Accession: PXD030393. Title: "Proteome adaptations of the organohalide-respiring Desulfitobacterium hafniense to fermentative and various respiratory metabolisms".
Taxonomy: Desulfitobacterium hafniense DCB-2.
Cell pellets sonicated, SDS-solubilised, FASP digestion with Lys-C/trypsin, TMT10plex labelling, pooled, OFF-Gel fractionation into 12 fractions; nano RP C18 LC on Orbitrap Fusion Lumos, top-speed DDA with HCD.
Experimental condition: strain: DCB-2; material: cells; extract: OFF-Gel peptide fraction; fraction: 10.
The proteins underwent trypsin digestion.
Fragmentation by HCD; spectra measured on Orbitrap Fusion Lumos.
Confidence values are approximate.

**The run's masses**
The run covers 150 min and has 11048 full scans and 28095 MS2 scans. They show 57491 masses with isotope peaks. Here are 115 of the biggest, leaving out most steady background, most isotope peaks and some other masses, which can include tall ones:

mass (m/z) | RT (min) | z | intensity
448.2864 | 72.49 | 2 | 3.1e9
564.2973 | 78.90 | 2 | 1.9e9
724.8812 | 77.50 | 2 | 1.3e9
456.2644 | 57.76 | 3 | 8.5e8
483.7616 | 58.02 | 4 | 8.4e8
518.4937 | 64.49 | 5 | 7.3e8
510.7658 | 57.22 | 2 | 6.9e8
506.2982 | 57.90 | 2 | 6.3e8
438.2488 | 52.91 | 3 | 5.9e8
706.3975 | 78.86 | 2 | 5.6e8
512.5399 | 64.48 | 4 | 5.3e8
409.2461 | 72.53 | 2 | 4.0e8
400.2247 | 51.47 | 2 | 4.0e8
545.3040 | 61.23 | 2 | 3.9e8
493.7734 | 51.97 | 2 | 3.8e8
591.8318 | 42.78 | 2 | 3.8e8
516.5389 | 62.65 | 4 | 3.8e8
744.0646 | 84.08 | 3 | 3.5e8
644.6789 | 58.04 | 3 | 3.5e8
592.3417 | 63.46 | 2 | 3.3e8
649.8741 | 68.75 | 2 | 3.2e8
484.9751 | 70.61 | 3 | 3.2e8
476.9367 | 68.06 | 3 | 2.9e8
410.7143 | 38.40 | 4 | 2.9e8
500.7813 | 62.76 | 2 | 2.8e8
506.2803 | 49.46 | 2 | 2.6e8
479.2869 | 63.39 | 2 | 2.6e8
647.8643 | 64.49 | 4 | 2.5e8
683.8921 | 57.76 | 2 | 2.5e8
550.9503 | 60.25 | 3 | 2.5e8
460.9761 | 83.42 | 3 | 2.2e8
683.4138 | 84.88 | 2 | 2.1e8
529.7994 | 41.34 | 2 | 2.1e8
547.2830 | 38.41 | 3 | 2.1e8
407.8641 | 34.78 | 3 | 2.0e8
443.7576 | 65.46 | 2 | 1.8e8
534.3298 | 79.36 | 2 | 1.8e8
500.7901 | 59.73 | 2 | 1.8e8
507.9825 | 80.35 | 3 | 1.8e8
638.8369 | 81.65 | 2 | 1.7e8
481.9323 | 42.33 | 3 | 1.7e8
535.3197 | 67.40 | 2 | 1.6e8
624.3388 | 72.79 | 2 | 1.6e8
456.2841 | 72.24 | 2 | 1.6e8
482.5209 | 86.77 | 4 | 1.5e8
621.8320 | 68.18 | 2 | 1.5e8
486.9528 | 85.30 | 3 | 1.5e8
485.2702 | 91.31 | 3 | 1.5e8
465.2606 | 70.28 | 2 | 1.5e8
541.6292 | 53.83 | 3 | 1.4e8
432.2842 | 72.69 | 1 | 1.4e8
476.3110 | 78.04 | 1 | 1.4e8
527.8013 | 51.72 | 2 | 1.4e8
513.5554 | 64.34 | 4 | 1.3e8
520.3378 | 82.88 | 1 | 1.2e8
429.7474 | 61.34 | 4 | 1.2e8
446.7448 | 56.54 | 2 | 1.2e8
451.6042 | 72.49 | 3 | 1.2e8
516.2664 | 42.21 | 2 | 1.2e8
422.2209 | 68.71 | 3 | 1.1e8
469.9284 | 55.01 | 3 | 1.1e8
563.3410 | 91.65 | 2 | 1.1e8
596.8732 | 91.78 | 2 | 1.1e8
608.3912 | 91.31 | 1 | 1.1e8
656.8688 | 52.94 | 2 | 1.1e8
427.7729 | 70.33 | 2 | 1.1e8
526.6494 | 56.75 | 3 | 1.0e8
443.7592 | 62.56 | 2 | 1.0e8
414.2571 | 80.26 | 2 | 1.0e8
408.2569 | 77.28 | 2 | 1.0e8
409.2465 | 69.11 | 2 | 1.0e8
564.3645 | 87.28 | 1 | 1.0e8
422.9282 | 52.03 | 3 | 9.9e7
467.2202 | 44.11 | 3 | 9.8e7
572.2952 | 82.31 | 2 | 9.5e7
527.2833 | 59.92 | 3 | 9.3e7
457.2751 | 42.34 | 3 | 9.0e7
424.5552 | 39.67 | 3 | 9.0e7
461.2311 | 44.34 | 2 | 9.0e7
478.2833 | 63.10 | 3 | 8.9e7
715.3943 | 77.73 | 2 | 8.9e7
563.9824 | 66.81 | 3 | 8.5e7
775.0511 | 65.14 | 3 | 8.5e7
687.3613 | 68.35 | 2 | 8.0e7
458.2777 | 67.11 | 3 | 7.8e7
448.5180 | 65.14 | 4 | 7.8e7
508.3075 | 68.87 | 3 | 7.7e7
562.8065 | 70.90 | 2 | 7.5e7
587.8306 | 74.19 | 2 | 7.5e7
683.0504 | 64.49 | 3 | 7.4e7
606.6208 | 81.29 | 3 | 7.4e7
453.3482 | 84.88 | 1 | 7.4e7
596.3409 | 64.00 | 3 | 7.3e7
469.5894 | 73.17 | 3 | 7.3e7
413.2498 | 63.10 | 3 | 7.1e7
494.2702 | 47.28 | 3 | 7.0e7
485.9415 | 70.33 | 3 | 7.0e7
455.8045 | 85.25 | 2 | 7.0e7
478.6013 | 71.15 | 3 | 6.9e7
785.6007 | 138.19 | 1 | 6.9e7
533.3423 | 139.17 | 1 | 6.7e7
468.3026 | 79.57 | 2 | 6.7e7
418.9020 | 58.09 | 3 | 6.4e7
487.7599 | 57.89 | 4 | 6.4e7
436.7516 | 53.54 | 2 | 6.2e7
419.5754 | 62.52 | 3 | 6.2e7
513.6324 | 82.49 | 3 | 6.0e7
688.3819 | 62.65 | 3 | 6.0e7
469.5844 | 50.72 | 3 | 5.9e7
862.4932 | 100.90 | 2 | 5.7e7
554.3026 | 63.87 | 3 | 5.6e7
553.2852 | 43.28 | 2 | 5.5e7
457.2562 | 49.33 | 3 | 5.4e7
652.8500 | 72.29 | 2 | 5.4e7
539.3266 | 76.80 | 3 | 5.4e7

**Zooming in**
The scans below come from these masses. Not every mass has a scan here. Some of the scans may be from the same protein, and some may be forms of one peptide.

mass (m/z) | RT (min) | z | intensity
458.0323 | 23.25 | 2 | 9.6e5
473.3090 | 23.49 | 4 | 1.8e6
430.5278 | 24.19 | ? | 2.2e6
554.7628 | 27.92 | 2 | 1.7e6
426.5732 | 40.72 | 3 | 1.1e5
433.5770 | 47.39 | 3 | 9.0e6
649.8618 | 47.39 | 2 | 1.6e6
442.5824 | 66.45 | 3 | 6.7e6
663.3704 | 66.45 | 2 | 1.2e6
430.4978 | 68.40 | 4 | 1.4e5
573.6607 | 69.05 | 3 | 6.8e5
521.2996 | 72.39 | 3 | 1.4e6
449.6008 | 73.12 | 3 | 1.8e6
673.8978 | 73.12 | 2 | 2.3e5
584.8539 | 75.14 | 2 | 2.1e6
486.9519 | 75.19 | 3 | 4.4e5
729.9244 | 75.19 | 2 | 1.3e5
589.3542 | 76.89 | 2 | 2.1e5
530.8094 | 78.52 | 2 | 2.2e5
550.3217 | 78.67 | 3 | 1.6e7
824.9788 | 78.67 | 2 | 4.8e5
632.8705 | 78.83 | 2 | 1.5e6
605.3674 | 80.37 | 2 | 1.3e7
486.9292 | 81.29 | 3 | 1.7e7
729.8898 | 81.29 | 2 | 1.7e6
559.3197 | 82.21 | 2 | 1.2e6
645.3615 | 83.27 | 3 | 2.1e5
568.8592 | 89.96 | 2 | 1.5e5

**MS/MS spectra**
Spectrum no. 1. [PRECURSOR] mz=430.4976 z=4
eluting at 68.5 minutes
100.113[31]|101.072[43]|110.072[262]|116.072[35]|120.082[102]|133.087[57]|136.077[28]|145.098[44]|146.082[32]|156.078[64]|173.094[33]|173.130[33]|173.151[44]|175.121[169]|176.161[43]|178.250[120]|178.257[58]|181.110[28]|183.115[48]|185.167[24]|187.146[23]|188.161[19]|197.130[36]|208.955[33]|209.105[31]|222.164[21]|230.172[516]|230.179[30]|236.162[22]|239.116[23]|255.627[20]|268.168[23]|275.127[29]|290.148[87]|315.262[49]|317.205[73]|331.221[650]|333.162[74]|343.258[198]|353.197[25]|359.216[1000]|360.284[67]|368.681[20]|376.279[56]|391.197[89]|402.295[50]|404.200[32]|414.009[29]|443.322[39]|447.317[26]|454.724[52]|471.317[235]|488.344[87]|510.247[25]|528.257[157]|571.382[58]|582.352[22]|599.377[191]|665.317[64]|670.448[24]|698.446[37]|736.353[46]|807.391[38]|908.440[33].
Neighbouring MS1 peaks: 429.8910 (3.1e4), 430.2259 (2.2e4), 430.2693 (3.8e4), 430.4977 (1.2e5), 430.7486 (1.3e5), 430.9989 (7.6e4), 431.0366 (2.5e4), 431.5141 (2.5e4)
Peptide call: (tmt)-LQQVITAAHHTN(deam)R 0.99
Assigned peaks: {"175.121": "y1", "290.148": "y2", "391.197": "y3", "528.257": "y4", "665.317": "y5", "333.162": "y5^2+", "736.353": "y6", "368.681": "y6^2+", "807.391": "y7", "404.200": "y7^2+", "908.440": "y8", "454.724": "y8^2+", "343.258": "b1", "471.317": "b2", "599.377": "b3", "698.446": "b4", "510.247": "y4-H2O", "255.627": "y4-H2O^2+", "582.352": "b3-NH3", "315.262": "a1", "443.322": "a2", "571.382": "a3", "670.448": "a4", "101.072": "immonium Q", "110.072": "immonium H", "230.172": "intact tag"}

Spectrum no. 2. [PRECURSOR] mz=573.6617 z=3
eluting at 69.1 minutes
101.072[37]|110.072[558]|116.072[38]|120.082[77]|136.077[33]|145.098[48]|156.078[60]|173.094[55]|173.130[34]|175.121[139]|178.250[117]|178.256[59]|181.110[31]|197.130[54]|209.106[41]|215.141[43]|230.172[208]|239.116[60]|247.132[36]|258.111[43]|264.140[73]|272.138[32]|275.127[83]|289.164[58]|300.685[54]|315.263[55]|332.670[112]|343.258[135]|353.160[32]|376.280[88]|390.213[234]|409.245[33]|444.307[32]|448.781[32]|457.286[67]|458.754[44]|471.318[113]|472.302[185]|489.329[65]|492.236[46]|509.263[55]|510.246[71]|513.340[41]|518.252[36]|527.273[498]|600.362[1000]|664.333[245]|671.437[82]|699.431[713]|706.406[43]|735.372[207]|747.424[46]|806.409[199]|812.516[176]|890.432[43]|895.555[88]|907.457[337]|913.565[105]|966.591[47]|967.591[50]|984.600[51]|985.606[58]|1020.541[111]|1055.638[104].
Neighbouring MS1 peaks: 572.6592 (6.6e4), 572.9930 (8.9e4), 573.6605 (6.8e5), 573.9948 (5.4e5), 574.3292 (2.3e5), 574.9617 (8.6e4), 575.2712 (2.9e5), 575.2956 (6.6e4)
Peptide call: (tmt)-LQ(deam)QVITAAHHTNR 0.75 or (tmt)-LQQ(deam)VITAAHHTNR 0.25
Positional isomers that this scan does not fully resolve.
Assigned peaks (top candidate): {"175.121": "y1", "289.164": "y2", "390.213": "y3", "527.273": "y4", "264.140": "y4^2+", "664.333": "y5", "332.670": "y5^2+", "735.372": "y6", "806.409": "y7", "907.457": "y8", "1020.541": "y9", "343.258": "b1", "472.302": "b2", "600.362": "b3", "699.431": "b4", "812.516": "b5", "913.565": "b6", "984.600": "b7", "1055.638": "b8", "272.138": "y2-NH3", "509.263": "y4-H2O", "510.246": "y4-NH3", "890.432": "y8-NH3", "895.555": "b6-H2O", "966.591": "b7-H2O", "315.263": "a1", "444.307": "a2", "671.437": "a4", "145.098": "int. TA-CO", "173.094": "int. TA", "181.110": "int. AH-CO", "197.130": "int. IT-H2O", "209.106": "int. AH", "215.141": "int. IT", "239.116": "int. HT", "247.132": "int. HH-CO", "258.111": "int. Q(deam)Q", "275.127": "int. HH", "353.160": "int. HTN", "101.072": "immonium Q", "110.072": "immonium H", "230.172": "intact tag", "967.591": "b7-H2O 13C", "985.606": "b7 13C"}

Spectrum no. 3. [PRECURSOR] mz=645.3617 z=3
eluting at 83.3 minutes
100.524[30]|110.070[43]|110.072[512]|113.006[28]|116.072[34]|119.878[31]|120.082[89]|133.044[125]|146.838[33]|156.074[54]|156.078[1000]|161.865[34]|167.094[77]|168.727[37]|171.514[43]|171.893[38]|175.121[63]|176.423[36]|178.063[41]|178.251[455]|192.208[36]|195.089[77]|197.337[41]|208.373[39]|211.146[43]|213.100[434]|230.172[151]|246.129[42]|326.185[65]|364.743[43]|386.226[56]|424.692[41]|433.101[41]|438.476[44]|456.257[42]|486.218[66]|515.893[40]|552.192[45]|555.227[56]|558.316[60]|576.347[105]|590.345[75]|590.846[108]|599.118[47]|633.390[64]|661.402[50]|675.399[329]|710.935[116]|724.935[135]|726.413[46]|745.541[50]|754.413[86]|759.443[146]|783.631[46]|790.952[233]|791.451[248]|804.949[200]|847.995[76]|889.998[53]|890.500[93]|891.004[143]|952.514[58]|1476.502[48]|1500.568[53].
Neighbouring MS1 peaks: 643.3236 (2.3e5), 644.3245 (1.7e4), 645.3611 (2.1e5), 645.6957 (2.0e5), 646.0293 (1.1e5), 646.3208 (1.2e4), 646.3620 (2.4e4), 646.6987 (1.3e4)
Peptide call: (tmt)-AQEGRPTPLLGVC(cam)LGH 0.99
Assigned peaks: {"156.078": "y1", "213.100": "y2", "326.185": "y3", "486.218": "y4", "558.316": "b3", "386.226": "b5^2+", "590.345": "b9^2+", "675.399": "b11^2+", "724.935": "b12^2+", "804.949": "b13^2+", "889.998": "b15^2+", "195.089": "y2-H2O", "754.413": "b5-NH3", "952.514": "b7-NH3", "211.146": "int. PL", "110.072": "immonium H", "133.044": "immonium C(cam)", "230.172": "intact tag", "590.846": "b9^2+ 13C", "890.500": "b15^2+ 13C", "891.004": "b15^2+ 13C2"}

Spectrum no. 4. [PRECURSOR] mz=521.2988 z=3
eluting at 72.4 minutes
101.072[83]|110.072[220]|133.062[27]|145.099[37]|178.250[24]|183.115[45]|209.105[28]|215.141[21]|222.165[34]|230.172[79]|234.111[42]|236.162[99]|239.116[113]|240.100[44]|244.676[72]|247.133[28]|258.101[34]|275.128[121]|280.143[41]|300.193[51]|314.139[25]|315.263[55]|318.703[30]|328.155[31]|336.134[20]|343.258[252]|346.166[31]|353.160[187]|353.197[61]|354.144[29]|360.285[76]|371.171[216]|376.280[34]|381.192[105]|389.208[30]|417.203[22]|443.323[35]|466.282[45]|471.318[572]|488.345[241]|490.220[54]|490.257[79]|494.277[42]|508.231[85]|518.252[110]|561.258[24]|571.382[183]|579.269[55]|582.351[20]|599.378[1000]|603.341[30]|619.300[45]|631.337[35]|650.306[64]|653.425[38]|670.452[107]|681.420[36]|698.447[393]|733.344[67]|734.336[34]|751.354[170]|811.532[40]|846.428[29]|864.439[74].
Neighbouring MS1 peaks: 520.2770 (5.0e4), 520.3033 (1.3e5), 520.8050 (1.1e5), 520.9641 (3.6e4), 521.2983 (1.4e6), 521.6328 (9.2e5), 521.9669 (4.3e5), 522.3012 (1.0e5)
Relative to scan 1, the neutral mass is about 157.09 Da lighter. The peaks in common include scan 1's b1, b2, b3 and b4. Moved by the same mass: scan 1's y2 to 133.062 (y1 here), y3 to 234.111 (y2 here), y4 to 371.171 (y3 here), y5 to 508.231 (y4 here), y6 to 579.269 (y5 here).
Peptide call: (tmt)-LQQVITAAHHTN 0.99
Assigned peaks: {"133.062": "y1", "234.111": "y2", "371.171": "y3", "508.231": "y4", "579.269": "y5", "650.306": "y6", "751.354": "y7", "864.439": "y8", "343.258": "b1", "471.318": "b2", "599.378": "b3", "698.447": "b4", "811.532": "b5", "353.160": "y3-H2O", "354.144": "y3-NH3", "490.220": "y4-H2O", "561.258": "y5-H2O", "733.344": "y7-H2O", "734.336": "y7-NH3", "846.428": "y8-H2O", "582.351": "b3-NH3", "681.420": "b4-NH3", "315.263": "a1", "443.323": "a2", "571.382": "a3", "670.452": "a4", "209.105": "int. AH", "215.141": "int. IT", "239.116": "int. HT", "247.133": "int. HH-CO", "275.128": "int. HH", "280.143": "int. AAH", "346.166": "int. AHH", "381.192": "int. TAAH", "417.203": "int. AAHH", "101.072": "immonium Q", "110.072": "immonium H", "230.172": "intact tag"}

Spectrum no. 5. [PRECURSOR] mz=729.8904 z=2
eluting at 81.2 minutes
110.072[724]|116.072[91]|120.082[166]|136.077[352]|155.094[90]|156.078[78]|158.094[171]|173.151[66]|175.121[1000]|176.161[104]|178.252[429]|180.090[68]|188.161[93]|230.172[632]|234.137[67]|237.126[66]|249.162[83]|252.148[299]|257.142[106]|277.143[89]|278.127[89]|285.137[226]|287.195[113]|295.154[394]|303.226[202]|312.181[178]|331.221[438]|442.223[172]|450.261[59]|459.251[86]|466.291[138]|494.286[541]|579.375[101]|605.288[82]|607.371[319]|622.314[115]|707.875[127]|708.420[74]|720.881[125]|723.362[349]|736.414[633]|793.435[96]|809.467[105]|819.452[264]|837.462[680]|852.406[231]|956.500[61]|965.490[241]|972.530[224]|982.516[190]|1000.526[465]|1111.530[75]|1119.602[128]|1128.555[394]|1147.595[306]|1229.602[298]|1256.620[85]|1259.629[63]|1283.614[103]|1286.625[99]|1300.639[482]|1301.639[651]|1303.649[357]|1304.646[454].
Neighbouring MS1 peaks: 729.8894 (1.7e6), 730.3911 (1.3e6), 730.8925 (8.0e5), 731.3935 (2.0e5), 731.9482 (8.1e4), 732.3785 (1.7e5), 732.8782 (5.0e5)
Peptide call: (tmt)-TYIETYFHR 0.99
Assigned peaks: {"175.121": "y1", "312.181": "y2", "459.251": "y3", "622.314": "y4", "723.362": "y5", "852.406": "y6", "965.490": "y7", "1128.555": "y8", "331.221": "b1", "494.286": "b2", "607.371": "b3", "736.414": "b4", "837.462": "b5", "1000.526": "b6", "1147.595": "b7", "158.094": "y1-NH3", "295.154": "y2-NH3", "442.223": "y3-NH3", "605.288": "y4-NH3", "1111.530": "y8-NH3", "819.452": "b5-H2O", "982.516": "b6-H2O", "303.226": "a1", "466.291": "a2", "579.375": "a3", "708.420": "a4", "809.467": "a5", "972.530": "a6", "1119.602": "a7", "720.881": "precursor-H2O^2+", "257.142": "int. FH-CO", "285.137": "int. FH", "110.072": "immonium H", "120.082": "immonium F", "136.077": "immonium Y", "230.172": "intact tag"}

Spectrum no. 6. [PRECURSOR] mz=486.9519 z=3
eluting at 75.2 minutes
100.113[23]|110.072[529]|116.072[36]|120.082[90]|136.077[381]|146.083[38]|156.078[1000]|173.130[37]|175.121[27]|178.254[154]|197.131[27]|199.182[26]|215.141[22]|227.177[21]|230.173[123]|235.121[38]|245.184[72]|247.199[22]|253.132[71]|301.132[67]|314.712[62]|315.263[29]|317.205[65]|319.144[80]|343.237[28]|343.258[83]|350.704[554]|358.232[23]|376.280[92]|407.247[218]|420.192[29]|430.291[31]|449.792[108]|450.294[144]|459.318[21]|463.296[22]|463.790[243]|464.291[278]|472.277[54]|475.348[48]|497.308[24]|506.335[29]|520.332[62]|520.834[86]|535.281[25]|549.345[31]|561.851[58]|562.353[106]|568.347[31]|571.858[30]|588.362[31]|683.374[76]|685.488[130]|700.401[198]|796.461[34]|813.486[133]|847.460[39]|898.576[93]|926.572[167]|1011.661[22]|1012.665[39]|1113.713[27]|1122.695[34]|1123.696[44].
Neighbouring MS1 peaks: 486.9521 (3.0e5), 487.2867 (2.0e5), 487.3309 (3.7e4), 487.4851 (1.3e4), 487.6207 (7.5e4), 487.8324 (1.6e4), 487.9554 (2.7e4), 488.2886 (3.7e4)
Peptide call: (tmt)-RAGADLIITYH 0.99
Assigned peaks: {"156.078": "y1", "319.144": "y2", "420.192": "y3", "700.401": "b5", "350.704": "b5^2+", "813.486": "b6", "407.247": "b6^2+", "926.572": "b7", "463.790": "b7^2+", "520.332": "b8^2+", "301.132": "y2-H2O", "497.308": "b3-NH3", "568.347": "b4-NH3", "683.374": "b5-NH3", "796.461": "b6-NH3", "1122.695": "b9-H2O", "561.851": "b9-H2O^2+", "898.576": "a7", "197.131": "int. IT-H2O", "199.182": "int. LI-CO", "215.141": "int. IT", "227.177": "int. LI", "110.072": "immonium H", "136.077": "immonium Y", "230.173": "intact tag", "464.291": "b7^2+ 13C", "1123.696": "b9-H2O 13C"}

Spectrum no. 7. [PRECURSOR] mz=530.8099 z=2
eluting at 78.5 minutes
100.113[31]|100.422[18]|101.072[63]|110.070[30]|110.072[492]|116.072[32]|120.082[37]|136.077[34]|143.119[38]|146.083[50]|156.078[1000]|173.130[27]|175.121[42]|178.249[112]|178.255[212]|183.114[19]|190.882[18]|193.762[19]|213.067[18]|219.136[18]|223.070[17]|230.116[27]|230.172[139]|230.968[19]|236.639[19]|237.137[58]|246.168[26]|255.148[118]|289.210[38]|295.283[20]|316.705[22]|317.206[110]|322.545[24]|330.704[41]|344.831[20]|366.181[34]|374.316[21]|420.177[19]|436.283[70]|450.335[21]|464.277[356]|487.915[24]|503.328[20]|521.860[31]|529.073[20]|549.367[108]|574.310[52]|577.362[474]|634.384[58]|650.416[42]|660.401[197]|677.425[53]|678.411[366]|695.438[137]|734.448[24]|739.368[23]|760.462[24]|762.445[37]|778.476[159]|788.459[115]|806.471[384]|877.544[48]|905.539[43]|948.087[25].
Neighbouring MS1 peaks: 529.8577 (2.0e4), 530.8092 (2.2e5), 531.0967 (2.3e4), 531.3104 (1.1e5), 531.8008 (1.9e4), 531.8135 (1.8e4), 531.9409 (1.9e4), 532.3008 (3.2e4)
Peptide call: (tmt)-SFLTQVH 0.98
Assigned peaks: {"156.078": "y1", "255.148": "y2", "317.206": "b1", "464.277": "b2", "577.362": "b3", "678.411": "b4", "806.471": "b5", "905.539": "b6", "237.137": "y2-H2O", "366.181": "y3-NH3", "660.401": "b4-H2O", "788.459": "b5-H2O", "289.210": "a1", "436.283": "a2", "549.367": "a3", "650.416": "a4", "778.476": "a5", "877.544": "a6", "230.116": "int. TQ", "101.072": "immonium Q", "110.072": "immonium H", "120.082": "immonium F", "230.172": "intact tag"}

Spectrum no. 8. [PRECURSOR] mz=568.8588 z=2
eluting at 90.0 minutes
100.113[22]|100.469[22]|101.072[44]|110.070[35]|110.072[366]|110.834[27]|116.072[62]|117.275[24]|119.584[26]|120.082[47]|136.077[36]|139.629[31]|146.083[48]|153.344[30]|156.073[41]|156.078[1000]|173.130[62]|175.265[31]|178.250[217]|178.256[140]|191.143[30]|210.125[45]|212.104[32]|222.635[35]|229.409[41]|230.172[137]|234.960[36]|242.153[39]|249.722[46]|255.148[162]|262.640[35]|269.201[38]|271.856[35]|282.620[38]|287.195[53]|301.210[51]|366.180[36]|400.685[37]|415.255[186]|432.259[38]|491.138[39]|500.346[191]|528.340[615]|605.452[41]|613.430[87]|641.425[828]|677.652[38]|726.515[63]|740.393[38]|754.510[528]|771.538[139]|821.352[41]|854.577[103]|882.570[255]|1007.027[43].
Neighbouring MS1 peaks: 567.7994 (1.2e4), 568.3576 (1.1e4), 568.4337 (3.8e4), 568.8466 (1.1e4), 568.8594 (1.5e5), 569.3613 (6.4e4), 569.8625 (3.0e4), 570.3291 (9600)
Peptide call: (tmt)-ANLLLQVH 0.99
Assigned peaks: {"156.078": "y1", "255.148": "y2", "301.210": "b1", "415.255": "b2", "528.340": "b3", "641.425": "b4", "754.510": "b5", "882.570": "b6", "366.180": "y3-NH3", "500.346": "a3", "613.430": "a4", "726.515": "a5", "854.577": "a6", "242.153": "int. LQ", "101.072": "immonium Q", "110.072": "immonium H", "230.172": "intact tag"}

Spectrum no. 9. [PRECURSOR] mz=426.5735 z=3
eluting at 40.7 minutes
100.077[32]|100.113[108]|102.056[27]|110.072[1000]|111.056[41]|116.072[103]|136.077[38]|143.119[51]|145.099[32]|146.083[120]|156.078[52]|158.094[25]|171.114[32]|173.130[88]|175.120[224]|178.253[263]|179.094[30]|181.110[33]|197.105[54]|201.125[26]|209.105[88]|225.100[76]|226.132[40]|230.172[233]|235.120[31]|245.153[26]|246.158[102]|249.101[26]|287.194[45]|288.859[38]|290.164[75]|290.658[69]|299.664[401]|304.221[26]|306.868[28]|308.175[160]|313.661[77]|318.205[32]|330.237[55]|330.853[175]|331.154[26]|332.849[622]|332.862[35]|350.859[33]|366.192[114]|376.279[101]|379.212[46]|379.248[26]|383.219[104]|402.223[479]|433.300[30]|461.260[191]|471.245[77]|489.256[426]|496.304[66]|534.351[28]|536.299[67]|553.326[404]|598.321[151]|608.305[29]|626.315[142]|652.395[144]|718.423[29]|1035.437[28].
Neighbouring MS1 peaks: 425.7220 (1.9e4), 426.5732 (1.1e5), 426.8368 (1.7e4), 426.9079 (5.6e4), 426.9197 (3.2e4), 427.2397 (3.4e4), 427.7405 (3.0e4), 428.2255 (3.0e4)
Peptide call: (tmt)-GDSHVGLHAR 0.99
Assigned peaks: {"175.120": "y1", "246.158": "y2", "383.219": "y3", "496.304": "y4", "553.326": "y5", "652.395": "y6", "287.194": "b1", "402.223": "b2", "489.256": "b3", "626.315": "b4", "313.661": "b4^2+", "158.094": "y1-NH3", "366.192": "y3-NH3", "536.299": "y5-NH3", "471.245": "b3-H2O", "608.305": "b4-H2O", "461.260": "a3", "598.321": "a4", "143.119": "int. GL-CO", "171.114": "int. GL", "181.110": "int. HA-CO", "197.105": "int. SH-CO", "209.105": "int. HA", "225.100": "int. SH", "308.175": "int. GLH", "379.212": "int. GLHA", "110.072": "immonium H", "230.172": "intact tag"}

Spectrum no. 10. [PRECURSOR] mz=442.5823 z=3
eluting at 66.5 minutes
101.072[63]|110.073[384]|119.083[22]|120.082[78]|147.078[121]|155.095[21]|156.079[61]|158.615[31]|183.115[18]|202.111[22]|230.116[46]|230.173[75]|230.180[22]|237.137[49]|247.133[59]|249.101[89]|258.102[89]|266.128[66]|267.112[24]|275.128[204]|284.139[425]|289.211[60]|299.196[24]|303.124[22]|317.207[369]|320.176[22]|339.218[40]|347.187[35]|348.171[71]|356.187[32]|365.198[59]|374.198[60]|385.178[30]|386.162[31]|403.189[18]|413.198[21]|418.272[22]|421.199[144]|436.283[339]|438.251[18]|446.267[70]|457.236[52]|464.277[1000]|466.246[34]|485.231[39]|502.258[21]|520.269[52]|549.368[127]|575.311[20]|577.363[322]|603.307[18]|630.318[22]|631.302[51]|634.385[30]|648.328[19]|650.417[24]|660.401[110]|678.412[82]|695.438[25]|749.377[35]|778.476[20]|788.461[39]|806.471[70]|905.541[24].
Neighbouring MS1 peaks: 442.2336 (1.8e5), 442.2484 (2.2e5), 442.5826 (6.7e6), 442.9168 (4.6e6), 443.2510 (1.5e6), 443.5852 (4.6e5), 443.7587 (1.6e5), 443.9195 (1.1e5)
Relative to scan 7, the neutral mass is about 265.12 Da heavier. The peaks in common include scan 7's b1, b2, b3, b4, b5 and b6. Shifted by that mass: that scan's y1 to 421.199 (y3 here), y2 to 520.269 (y4 here).
Peptide call: (tmt)-SFLTQVHHQ 0.99
Assigned peaks: {"147.078": "y1", "284.139": "y2", "421.199": "y3", "520.269": "y4", "648.328": "y5", "749.377": "y6", "317.207": "b1", "464.277": "b2", "577.363": "b3", "678.412": "b4", "806.471": "b5", "905.541": "b6", "266.128": "y2-H2O", "267.112": "y2-NH3", "403.189": "y3-H2O", "502.258": "y4-H2O", "631.302": "y5-NH3", "446.267": "b2-H2O", "660.401": "b4-H2O", "788.461": "b5-H2O", "289.211": "a1", "436.283": "a2", "549.368": "a3", "650.417": "a4", "778.476": "a5", "230.116": "int. TQ", "237.137": "int. VH", "247.133": "int. HH-CO", "275.128": "int. HH", "365.198": "int. QVH", "374.198": "int. VHH", "466.246": "int. TQVH", "101.072": "immonium Q", "110.073": "immonium H", "120.082": "immonium F", "230.173": "intact tag"}

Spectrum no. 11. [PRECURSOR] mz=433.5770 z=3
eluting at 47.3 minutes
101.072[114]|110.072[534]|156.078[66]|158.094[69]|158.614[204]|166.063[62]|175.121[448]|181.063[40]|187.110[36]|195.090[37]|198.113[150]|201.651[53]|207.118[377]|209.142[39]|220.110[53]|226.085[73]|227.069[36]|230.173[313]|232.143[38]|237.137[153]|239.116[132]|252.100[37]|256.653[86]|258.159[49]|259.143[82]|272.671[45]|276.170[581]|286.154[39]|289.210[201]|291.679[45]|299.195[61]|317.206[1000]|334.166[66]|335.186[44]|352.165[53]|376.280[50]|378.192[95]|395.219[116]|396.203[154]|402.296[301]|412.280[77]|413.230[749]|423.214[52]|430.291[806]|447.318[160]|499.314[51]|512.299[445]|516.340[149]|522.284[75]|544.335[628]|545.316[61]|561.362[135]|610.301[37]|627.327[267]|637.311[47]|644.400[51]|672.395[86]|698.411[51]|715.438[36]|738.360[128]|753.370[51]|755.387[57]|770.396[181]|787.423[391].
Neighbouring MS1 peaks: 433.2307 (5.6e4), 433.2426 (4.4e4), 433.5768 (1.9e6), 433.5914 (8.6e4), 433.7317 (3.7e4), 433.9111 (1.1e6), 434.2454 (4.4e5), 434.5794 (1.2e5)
Peptide call: (tmt)-SLNQDVHTR 0.99
Assigned peaks: {"175.121": "y1", "276.170": "y2", "413.230": "y3", "207.118": "y3^2+", "512.299": "y4", "256.653": "y4^2+", "627.327": "y5", "755.387": "y6", "317.206": "b1", "430.291": "b2", "544.335": "b3", "672.395": "b4", "787.423": "b5", "158.094": "y1-NH3", "258.159": "y2-H2O", "259.143": "y2-NH3", "395.219": "y3-H2O", "396.203": "y3-NH3", "198.113": "y3-H2O^2+", "610.301": "y5-NH3", "738.360": "y6-NH3", "412.280": "b2-H2O", "770.396": "b5-NH3", "289.210": "a1", "402.296": "a2", "516.340": "a3", "644.400": "a4", "209.142": "int. VH-CO", "237.137": "int. VH", "239.116": "int. HT", "352.165": "int. DVH", "101.072": "immonium Q", "110.072": "immonium H", "230.173": "intact tag"}

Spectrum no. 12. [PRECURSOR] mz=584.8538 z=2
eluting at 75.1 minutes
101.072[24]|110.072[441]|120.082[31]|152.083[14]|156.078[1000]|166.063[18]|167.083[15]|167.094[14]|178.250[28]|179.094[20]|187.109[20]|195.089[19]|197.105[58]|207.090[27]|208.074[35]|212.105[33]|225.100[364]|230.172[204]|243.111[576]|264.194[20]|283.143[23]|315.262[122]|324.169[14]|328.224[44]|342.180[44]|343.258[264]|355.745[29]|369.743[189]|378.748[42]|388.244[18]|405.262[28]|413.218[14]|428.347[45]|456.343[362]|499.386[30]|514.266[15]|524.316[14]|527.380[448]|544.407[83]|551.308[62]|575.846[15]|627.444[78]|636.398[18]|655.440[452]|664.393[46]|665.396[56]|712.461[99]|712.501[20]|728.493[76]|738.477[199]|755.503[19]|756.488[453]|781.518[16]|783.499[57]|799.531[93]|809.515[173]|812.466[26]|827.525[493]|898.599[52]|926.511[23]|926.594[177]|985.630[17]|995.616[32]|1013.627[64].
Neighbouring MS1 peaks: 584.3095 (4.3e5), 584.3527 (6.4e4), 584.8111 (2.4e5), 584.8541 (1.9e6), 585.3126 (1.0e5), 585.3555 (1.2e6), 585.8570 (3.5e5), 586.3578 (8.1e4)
Peptide call: (tmt)-LLAQTAVSH 0.99
Assigned peaks: {"156.078": "y1", "243.111": "y2", "342.180": "y3", "413.218": "y4", "514.266": "y5", "343.258": "b1", "456.343": "b2", "527.380": "b3", "655.440": "b4", "756.488": "b5", "827.525": "b6", "926.594": "b7", "1013.627": "b8", "225.100": "y2-H2O", "324.169": "y3-H2O", "738.477": "b5-H2O", "809.515": "b6-H2O", "995.616": "b8-H2O", "315.262": "a1", "428.347": "a2", "499.386": "a3", "627.444": "a4", "728.493": "a5", "799.531": "a6", "898.599": "a7", "985.630": "a8", "575.846": "precursor-H2O^2+", "187.109": "int. VS", "101.072": "immonium Q", "110.072": "immonium H", "230.172": "intact tag"}

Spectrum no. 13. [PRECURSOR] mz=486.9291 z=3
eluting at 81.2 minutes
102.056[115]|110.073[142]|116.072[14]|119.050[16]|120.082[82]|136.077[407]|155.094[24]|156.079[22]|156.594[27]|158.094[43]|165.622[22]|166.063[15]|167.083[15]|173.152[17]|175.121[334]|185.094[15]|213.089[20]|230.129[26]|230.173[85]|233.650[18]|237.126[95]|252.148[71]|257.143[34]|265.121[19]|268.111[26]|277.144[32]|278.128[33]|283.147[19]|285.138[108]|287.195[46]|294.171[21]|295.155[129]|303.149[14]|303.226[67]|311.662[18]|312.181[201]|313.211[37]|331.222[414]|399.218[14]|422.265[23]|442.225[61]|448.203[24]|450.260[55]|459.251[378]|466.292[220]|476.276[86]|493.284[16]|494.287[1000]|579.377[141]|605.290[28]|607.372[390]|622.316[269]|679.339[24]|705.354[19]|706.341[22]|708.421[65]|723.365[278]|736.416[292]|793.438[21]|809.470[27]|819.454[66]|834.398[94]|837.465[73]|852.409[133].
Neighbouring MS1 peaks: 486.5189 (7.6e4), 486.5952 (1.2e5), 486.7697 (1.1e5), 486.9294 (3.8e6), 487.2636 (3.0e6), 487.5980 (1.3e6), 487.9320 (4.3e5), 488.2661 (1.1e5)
Same neutral mass as scan 5, at another charge and at about the same time. Shared peaks include scan 5's b4, b5, y1, y2, y3, y4, y5 and y6.
Peptide call: (tmt)-TYIETYFHR 0.99
Assigned peaks: {"175.121": "y1", "312.181": "y2", "156.594": "y2^2+", "459.251": "y3", "230.129": "y3^2+", "622.316": "y4", "311.662": "y4^2+", "723.365": "y5", "852.409": "y6", "331.222": "b1", "494.287": "b2", "607.372": "b3", "736.416": "b4", "837.465": "b5", "158.094": "y1-NH3", "294.171": "y2-H2O", "295.155": "y2-NH3", "442.225": "y3-NH3", "605.290": "y4-NH3", "303.149": "y4-NH3^2+", "705.354": "y5-H2O", "706.341": "y5-NH3", "834.398": "y6-H2O", "476.276": "b2-H2O", "819.454": "b5-H2O", "303.226": "a1", "466.292": "a2", "579.377": "a3", "708.421": "a4", "809.470": "a5", "237.126": "int. TY-CO", "257.143": "int. FH-CO", "265.121": "int. TY", "285.138": "int. FH", "448.203": "int. YFH", "102.056": "immonium E", "110.073": "immonium H", "120.082": "immonium F", "136.077": "immonium Y", "230.173": "intact tag"}

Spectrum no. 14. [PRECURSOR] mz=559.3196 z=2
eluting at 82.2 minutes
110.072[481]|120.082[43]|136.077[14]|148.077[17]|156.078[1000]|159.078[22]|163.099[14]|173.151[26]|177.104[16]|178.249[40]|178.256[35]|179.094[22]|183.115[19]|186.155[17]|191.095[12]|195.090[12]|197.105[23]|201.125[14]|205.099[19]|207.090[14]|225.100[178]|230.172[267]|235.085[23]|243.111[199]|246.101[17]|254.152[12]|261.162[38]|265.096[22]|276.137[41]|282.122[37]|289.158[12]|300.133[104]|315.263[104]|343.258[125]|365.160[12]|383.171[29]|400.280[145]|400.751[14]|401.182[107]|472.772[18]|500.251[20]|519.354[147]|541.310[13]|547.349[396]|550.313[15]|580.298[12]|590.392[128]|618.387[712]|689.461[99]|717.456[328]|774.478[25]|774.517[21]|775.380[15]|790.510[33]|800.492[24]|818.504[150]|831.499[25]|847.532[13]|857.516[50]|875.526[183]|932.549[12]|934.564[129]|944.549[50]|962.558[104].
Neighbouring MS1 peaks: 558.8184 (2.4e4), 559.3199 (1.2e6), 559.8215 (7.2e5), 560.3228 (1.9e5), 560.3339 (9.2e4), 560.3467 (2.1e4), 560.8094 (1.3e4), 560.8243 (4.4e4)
Peptide call: (tmt)-IGFAVTGSH 0.99
Assigned peaks: {"156.078": "y1", "243.111": "y2", "300.133": "y3", "401.182": "y4", "500.251": "y5", "775.380": "y8", "343.258": "b1", "400.280": "b2", "547.349": "b3", "618.387": "b4", "717.456": "b5", "818.504": "b6", "875.526": "b7", "962.558": "b8", "225.100": "y2-H2O", "282.122": "y3-H2O", "383.171": "y4-H2O", "800.492": "b6-H2O", "857.516": "b7-H2O", "944.549": "b8-H2O", "315.263": "a1", "519.354": "a3", "590.392": "a4", "689.461": "a5", "790.510": "a6", "847.532": "a7", "934.564": "a8", "550.313": "precursor-H2O^2+", "159.078": "int. TG", "177.104": "int. GF-CO", "183.115": "int. VT-H2O", "201.125": "int. VT", "205.099": "int. GF", "276.137": "int. GFA", "110.072": "immonium H", "120.082": "immonium F", "230.172": "intact tag"}

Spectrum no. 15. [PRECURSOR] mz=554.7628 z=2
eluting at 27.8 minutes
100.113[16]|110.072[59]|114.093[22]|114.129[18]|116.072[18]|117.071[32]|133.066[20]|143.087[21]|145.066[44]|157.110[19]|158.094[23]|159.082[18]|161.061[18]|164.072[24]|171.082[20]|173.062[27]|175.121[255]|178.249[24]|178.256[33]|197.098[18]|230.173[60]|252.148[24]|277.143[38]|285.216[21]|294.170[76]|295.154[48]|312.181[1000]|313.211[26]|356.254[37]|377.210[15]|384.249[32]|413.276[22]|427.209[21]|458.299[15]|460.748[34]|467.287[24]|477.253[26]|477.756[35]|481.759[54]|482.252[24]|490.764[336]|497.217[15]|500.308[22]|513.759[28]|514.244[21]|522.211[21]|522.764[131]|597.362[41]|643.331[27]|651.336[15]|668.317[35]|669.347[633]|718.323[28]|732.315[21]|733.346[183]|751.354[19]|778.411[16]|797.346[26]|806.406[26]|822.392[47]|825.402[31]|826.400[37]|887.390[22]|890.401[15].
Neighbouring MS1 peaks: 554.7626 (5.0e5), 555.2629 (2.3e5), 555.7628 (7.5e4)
Peptide call: (tmt)-M(ox)AM(ox)SDHR 0.99
Assigned peaks: {"175.121": "y1", "312.181": "y2", "427.209": "y3", "514.244": "y4", "732.315": "y6", "377.210": "b1", "797.346": "b5", "157.110": "y1-H2O", "158.094": "y1-NH3", "294.170": "y2-H2O", "295.154": "y2-NH3", "497.217": "y4-NH3", "668.317": "y6-CH4SO", "384.249": "b2-CH4SO", "733.346": "b5-CH4SO", "522.764": "precursor-CH4SO^2+", "110.072": "immonium H", "230.173": "intact tag"}

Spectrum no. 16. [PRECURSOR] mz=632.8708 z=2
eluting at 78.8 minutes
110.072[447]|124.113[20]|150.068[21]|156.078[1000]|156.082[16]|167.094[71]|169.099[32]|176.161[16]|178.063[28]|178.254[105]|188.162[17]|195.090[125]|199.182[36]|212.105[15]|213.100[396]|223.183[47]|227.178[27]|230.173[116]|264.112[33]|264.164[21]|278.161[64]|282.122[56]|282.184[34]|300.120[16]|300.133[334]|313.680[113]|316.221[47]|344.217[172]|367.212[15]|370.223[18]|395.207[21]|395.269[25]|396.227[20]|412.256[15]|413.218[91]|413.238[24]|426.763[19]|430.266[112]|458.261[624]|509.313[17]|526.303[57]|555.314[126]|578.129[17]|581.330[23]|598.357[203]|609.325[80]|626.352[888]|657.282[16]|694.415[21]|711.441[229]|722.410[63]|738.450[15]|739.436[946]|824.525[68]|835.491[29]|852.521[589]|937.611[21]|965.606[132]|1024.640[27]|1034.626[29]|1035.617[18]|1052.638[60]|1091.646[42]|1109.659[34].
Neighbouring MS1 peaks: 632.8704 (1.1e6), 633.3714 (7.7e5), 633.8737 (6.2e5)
Peptide call: (tmt)-NNPAILISGH 0.99
Assigned peaks: {"156.078": "y1", "213.100": "y2", "300.133": "y3", "413.218": "y4", "526.303": "y5", "344.217": "b1", "458.261": "b2", "555.314": "b3", "626.352": "b4", "739.436": "b5", "852.521": "b6", "965.606": "b7", "1052.638": "b8", "1109.659": "b9", "195.090": "y2-H2O", "282.122": "y3-H2O", "395.207": "y4-H2O", "609.325": "b4-NH3", "722.410": "b5-NH3", "835.491": "b6-NH3", "1034.626": "b8-H2O", "1035.617": "b8-NH3", "1091.646": "b9-H2O", "316.221": "a1", "430.266": "a2", "598.357": "a4", "711.441": "a5", "824.525": "a6", "937.611": "a7", "1024.640": "a8", "169.099": "int. PA", "199.182": "int. IL-CO", "212.105": "int. NP", "227.178": "int. IL", "282.184": "int. PAI", "395.269": "int. PAIL", "396.227": "int. NPAI", "110.072": "immonium H", "230.173": "intact tag"}

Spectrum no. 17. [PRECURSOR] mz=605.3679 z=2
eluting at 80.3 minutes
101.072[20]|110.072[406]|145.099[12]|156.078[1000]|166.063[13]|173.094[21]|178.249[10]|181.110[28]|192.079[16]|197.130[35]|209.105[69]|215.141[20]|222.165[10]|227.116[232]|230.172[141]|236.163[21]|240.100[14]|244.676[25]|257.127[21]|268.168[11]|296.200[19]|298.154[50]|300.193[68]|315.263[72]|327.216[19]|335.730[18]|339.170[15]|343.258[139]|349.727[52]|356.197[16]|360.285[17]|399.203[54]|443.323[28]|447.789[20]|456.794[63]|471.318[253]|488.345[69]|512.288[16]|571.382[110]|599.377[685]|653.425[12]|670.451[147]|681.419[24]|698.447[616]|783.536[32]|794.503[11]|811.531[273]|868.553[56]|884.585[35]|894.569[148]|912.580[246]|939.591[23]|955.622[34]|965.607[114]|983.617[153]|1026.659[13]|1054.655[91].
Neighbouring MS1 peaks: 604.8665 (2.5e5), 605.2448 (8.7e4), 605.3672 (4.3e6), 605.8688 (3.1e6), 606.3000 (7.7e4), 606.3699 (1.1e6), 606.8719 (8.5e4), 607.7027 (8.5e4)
Against scan 4, this peptide measures about 352.15 Da lighter. The peaks in common include that scan's b1, b2, b3, b4 and b5. Shifted by that mass: that scan's y4 to 156.078 (y1 here), y5 to 227.116 (y2 here), y6 to 298.154 (y3 here), y7 to 399.203 (y4 here), y8 to 512.288 (y5 here).
Peptide call: (tmt)-LQQVITAAH 0.99
Assigned peaks: {"156.078": "y1", "227.116": "y2", "298.154": "y3", "399.203": "y4", "512.288": "y5", "343.258": "b1", "471.318": "b2", "599.377": "b3", "698.447": "b4", "811.531": "b5", "912.580": "b6", "983.617": "b7", "1054.655": "b8", "209.105": "y2-H2O", "681.419": "b4-NH3", "794.503": "b5-NH3", "894.569": "b6-H2O", "965.607": "b7-H2O", "315.263": "a1", "443.323": "a2", "571.382": "a3", "670.451": "a4", "783.536": "a5", "884.585": "a6", "955.622": "a7", "1026.659": "a8", "145.099": "int. TA-CO", "173.094": "int. TA", "197.130": "int. IT-H2O", "215.141": "int. IT", "257.127": "int. QQ", "356.197": "int. QQV", "101.072": "immonium Q", "110.072": "immonium H", "230.172": "intact tag"}

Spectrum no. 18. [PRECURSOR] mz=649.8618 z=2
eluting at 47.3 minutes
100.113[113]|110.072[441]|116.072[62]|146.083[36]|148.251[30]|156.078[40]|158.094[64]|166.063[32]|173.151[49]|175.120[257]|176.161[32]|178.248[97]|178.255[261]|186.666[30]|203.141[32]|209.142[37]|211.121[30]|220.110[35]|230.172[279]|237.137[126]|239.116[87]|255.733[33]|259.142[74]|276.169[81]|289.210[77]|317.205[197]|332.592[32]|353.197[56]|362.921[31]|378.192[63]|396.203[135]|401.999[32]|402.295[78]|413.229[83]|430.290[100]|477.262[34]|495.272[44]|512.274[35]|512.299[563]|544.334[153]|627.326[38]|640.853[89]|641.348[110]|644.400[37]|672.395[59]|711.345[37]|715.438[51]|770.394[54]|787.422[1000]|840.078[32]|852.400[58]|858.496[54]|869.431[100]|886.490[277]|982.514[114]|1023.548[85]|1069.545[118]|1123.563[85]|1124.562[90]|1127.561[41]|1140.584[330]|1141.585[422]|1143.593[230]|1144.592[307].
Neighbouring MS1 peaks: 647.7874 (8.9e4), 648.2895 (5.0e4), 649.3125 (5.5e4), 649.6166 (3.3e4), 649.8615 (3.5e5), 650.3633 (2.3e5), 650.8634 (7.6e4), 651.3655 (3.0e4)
Same neutral mass as scan 11, in a different charge state and at about the same time. Shared peaks include that scan's b3, b4, b5, y1, y2, y3, y4 and y5.
Peptide call: (tmt)-SLNQDVHTR 0.99
Assigned peaks: {"175.120": "y1", "276.169": "y2", "413.229": "y3", "512.299": "y4", "627.326": "y5", "869.431": "y7", "982.514": "y8", "317.205": "b1", "430.290": "b2", "544.334": "b3", "672.395": "b4", "787.422": "b5", "886.490": "b6", "1023.548": "b7", "512.274": "b7^2+", "158.094": "y1-NH3", "259.142": "y2-NH3", "396.203": "y3-NH3", "495.272": "y4-NH3", "852.400": "y7-NH3", "770.394": "b5-NH3", "289.210": "a1", "402.295": "a2", "644.400": "a4", "858.496": "a6", "640.853": "precursor-H2O^2+", "641.348": "precursor-NH3^2+", "209.142": "int. VH-CO", "211.121": "int. HT-CO", "237.137": "int. VH", "239.116": "int. HT", "110.072": "immonium H", "230.172": "intact tag"}

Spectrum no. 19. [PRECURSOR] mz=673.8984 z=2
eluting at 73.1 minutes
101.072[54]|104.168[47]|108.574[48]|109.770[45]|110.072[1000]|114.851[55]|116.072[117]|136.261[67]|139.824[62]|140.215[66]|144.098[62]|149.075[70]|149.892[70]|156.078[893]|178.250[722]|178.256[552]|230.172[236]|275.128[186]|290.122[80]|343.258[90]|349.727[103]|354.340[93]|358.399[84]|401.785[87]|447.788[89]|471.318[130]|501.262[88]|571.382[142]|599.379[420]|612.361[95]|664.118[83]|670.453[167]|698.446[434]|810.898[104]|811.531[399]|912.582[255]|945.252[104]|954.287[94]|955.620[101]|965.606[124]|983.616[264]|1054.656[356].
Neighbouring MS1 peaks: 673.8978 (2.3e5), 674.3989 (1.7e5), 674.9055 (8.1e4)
Against scan 17, the neutral mass is about 137.06 Da heavier. The peaks in common include that scan's b2, b3, b4, b5, b6, b7, b8 and y1.
Peptide call: (tmt)-LQQVITAAHH 0.99
Assigned peaks: {"156.078": "y1", "343.258": "b1", "471.318": "b2", "599.379": "b3", "698.446": "b4", "811.531": "b5", "912.582": "b6", "983.616": "b7", "1054.656": "b8", "275.128": "y2-H2O", "965.606": "b7-H2O", "571.382": "a3", "670.453": "a4", "955.620": "a7", "101.072": "immonium Q", "110.072": "immonium H", "230.172": "intact tag"}

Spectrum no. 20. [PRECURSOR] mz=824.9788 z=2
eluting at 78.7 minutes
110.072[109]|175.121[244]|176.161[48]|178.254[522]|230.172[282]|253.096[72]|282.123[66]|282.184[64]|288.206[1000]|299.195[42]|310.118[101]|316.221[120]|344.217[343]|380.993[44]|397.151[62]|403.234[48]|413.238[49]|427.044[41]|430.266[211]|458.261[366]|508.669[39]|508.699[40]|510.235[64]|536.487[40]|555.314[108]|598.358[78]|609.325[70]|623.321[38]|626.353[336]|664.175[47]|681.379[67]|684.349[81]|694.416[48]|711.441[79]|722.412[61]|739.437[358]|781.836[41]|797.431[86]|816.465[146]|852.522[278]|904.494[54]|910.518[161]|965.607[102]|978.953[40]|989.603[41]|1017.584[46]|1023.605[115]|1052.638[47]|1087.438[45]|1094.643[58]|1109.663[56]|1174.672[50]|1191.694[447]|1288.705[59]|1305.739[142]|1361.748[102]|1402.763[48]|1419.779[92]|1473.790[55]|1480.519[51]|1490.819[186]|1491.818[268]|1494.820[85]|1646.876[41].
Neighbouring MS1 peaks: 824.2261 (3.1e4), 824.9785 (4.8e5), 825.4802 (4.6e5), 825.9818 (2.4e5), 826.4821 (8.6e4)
Against scan 16, the neutral mass is about 384.22 Da heavier. Recurring here: that scan's b2, b3, b4, b5, b6, b7, b8 and b9. Moved by the same mass: that scan's y3 to 684.349 (y6 here), y4 to 797.431 (y7 here), y5 to 910.518 (y8 here).
Peptide call: (tmt)-NNPAILISGHDLR 0.99
Assigned peaks: {"175.121": "y1", "288.206": "y2", "403.234": "y3", "684.349": "y6", "797.431": "y7", "910.518": "y8", "1023.605": "y9", "1094.643": "y10", "1191.694": "y11", "1305.739": "y12", "344.217": "b1", "458.261": "b2", "555.314": "b3", "626.353": "b4", "739.437": "b5", "852.522": "b6", "965.607": "b7", "1052.638": "b8", "1109.663": "b9", "1361.748": "b11", "681.379": "b11^2+", "1174.672": "y11-NH3", "1288.705": "y12-NH3", "609.325": "b4-NH3", "722.412": "b5-NH3", "316.221": "a1", "430.266": "a2", "598.358": "a4", "711.441": "a5", "816.465": "precursor-NH3^2+", "253.096": "int. HD", "282.123": "int. SGH", "282.184": "int. PAI", "310.118": "int. GHD", "397.151": "int. SGHD", "110.072": "immonium H", "230.172": "intact tag"}

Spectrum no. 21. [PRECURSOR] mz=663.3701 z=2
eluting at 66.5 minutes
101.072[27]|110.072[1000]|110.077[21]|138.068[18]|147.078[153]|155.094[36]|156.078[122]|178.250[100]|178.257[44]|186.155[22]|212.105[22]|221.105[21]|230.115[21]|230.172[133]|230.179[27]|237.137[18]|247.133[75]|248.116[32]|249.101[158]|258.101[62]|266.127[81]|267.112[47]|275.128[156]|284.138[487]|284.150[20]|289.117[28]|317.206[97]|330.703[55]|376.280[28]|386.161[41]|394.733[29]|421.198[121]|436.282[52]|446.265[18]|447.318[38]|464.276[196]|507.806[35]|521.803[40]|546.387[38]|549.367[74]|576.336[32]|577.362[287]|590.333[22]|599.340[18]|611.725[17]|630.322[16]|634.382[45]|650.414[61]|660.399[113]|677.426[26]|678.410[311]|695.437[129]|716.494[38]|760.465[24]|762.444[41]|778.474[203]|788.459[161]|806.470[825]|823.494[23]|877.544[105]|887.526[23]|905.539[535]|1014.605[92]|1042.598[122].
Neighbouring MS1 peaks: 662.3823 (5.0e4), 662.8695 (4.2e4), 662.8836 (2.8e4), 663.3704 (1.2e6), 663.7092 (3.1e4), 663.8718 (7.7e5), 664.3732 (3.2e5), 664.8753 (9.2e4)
Same neutral mass as scan 10, at another charge and at about the same time. The peaks in common include scan 10's b2, b3, b4, b5, b6, y1, y2 and y3.
Peptide call: (tmt)-SFLTQVHHQ 0.99
Assigned peaks: {"147.078": "y1", "284.138": "y2", "421.198": "y3", "317.206": "b1", "464.276": "b2", "577.362": "b3", "678.410": "b4", "806.470": "b5", "905.539": "b6", "1042.598": "b7", "521.803": "b7^2+", "590.333": "b8^2+", "266.127": "y2-H2O", "267.112": "y2-NH3", "446.265": "b2-H2O", "660.399": "b4-H2O", "788.459": "b5-H2O", "887.526": "b6-H2O", "436.282": "a2", "549.367": "a3", "650.414": "a4", "778.474": "a5", "877.544": "a6", "1014.605": "a7", "212.105": "int. TQ-H2O", "230.115": "int. TQ", "237.137": "int. VH", "247.133": "int. HH-CO", "275.128": "int. HH", "101.072": "immonium Q", "110.072": "immonium H", "230.172": "intact tag"}

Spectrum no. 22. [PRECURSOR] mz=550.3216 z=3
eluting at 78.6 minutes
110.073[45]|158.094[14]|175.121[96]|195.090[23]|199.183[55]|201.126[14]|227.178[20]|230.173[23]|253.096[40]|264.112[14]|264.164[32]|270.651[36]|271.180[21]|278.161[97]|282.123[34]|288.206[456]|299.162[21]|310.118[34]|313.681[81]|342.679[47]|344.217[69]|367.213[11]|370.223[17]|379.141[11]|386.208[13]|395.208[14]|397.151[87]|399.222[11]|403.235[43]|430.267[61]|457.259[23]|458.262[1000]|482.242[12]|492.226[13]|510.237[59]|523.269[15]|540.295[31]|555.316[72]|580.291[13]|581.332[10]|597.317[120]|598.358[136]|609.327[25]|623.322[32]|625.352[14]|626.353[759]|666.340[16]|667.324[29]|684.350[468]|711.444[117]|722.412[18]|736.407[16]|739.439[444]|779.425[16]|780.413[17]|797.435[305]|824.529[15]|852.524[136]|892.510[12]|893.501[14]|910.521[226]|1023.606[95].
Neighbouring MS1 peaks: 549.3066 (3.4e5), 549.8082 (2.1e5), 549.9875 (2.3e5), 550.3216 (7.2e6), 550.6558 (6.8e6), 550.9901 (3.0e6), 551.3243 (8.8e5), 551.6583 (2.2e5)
Same neutral mass as scan 20, at another charge and at about the same time. Recurring here: scan 20's b6, y1, y2, y3, y6, y7, y8 and y9.
Peptide call: (tmt)-NNPAILISGHDLR 0.99
Assigned peaks: {"175.121": "y1", "288.206": "y2", "403.235": "y3", "540.295": "y4", "270.651": "y4^2+", "597.317": "y5", "299.162": "y5^2+", "684.350": "y6", "342.679": "y6^2+", "797.435": "y7", "399.222": "y7^2+", "910.521": "y8", "1023.606": "y9", "344.217": "b1", "458.262": "b2", "555.316": "b3", "626.353": "b4", "739.439": "b5", "852.524": "b6", "158.094": "y1-NH3", "271.180": "y2-NH3", "386.208": "y3-NH3", "523.269": "y4-NH3", "580.291": "y5-NH3", "666.340": "y6-H2O", "667.324": "y6-NH3", "779.425": "y7-H2O", "780.413": "y7-NH3", "892.510": "y8-H2O", "893.501": "y8-NH3", "609.327": "b4-NH3", "722.412": "b5-NH3", "430.267": "a2", "598.358": "a4", "711.444": "a5", "824.529": "a6", "195.090": "int. GH", "199.183": "int. IL-CO", "201.126": "int. IS", "227.178": "int. IL", "253.096": "int. HD", "264.112": "int. SGH-H2O", "282.123": "int. SGH", "310.118": "int. GHD", "395.208": "int. ISGH", "397.151": "int. SGHD", "110.073": "immonium H", "230.173": "intact tag"}

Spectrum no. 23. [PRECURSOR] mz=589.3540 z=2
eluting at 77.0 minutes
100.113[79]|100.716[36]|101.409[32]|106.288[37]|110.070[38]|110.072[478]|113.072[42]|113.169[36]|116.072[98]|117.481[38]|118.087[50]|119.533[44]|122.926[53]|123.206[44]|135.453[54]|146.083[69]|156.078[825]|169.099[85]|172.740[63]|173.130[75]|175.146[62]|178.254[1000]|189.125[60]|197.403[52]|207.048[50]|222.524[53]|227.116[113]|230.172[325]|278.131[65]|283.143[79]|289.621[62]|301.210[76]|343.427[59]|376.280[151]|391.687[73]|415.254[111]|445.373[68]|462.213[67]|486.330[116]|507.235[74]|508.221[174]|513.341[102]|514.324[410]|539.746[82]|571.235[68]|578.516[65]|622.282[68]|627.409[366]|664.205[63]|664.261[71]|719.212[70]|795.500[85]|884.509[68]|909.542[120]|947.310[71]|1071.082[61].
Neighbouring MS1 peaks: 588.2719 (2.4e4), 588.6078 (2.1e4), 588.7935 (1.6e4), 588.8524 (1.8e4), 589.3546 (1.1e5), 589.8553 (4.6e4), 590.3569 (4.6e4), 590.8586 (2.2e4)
Peptide call: (tmt)-AGGVLPANLH 0.99
Assigned peaks: {"156.078": "y1", "301.210": "b1", "415.254": "b3", "514.324": "b4", "627.409": "b5", "795.500": "b7", "909.542": "b8", "486.330": "a4", "283.143": "int. PAN", "110.072": "immonium H", "230.172": "intact tag"}

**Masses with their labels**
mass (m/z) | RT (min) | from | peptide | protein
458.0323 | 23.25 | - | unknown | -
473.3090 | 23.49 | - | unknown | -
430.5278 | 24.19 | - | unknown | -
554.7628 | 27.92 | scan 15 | (tmt)-M(ox)AM(ox)SDHR | rnj
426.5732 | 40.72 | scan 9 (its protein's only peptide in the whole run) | (tmt)-GDSHVGLHAR | recA (rests on one peptide)
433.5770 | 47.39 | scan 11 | (tmt)-SLNQDVHTR | polA
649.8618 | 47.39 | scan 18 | (tmt)-SLNQDVHTR | polA
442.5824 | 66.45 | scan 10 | (tmt)-SFLTQVHHQ | Glutamine amidotransferase of anthranilate synthase (B8FVH9)
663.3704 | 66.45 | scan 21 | (tmt)-SFLTQVHHQ | Glutamine amidotransferase of anthranilate synthase (B8FVH9)
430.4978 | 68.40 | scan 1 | (tmt)-LQQVITAAHHTN(deam)R | rnj
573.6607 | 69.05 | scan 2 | (tmt)-LQ(deam)QVITAAHHTNR (site uncertain) | rnj
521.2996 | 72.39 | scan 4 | (tmt)-LQQVITAAHHTN | rnj
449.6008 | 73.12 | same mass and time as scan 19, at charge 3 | (tmt)-LQQVITAAHH | rnj
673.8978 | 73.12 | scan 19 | (tmt)-LQQVITAAHH | rnj
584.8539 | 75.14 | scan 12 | (tmt)-LLAQTAVSH | Delta-aminolevulinic acid dehydratase (B8G2L9)
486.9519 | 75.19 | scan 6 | (tmt)-RAGADLIITYH | Delta-aminolevulinic acid dehydratase (B8G2L9)
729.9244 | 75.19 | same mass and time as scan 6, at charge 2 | (tmt)-RAGADLIITYH | Delta-aminolevulinic acid dehydratase (B8G2L9)
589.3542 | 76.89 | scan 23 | (tmt)-AGGVLPANLH | hcp
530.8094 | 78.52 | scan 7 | (tmt)-SFLTQVH | Glutamine amidotransferase of anthranilate synthase (B8FVH9)
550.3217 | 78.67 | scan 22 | (tmt)-NNPAILISGHDLR | hcp
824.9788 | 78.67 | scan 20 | (tmt)-NNPAILISGHDLR | hcp
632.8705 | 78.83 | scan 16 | (tmt)-NNPAILISGH | hcp
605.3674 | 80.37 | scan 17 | (tmt)-LQQVITAAH | rnj
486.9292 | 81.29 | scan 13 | (tmt)-TYIETYFHR | polA
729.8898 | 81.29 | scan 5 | (tmt)-TYIETYFHR | polA
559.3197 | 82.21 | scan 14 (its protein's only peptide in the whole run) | (tmt)-IGFAVTGSH | Dipicolinic acid synthetase, B subunit (B8FQZ1) (rests on one peptide)
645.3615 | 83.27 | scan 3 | (tmt)-AQEGRPTPLLGVC(cam)LGH | Glutamine amidotransferase of anthranilate synthase (B8FVH9)
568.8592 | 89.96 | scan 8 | (tmt)-ANLLLQVH | polA

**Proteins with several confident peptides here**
- Scans 1, 2, 4, 15, 17 and 19: 5 peptides of Ribonuclease J (rnj, B8FQY7). These scans cover residues 236-248 and 309-315 of its 554 residues.
- Scans 3, 7, 10 and 21: 3 peptides of Glutamine amidotransferase of anthranilate synthase (Dhaf_4376, B8FVH9). These scans cover residues 73-88 and 189-197 of its 197 residues.
- Scans 5, 8, 11, 13 and 18: 3 peptides of DNA polymerase I (polA, B8FU82). These scans cover residues 670-678, 728-736 and 814-821 of its 873 residues.
- Scans 6 and 12: 2 peptides of Delta-aminolevulinic acid dehydratase (Dhaf_3351, B8G2L9). These scans cover residues 145-153 and 303-313 of its 326 residues.
- Scans 16, 20, 22 and 23: 3 peptides of Hydroxylamine reductase (hcp, B8FWP2). These scans cover residues 103-112 and 234-246 of its 549 residues.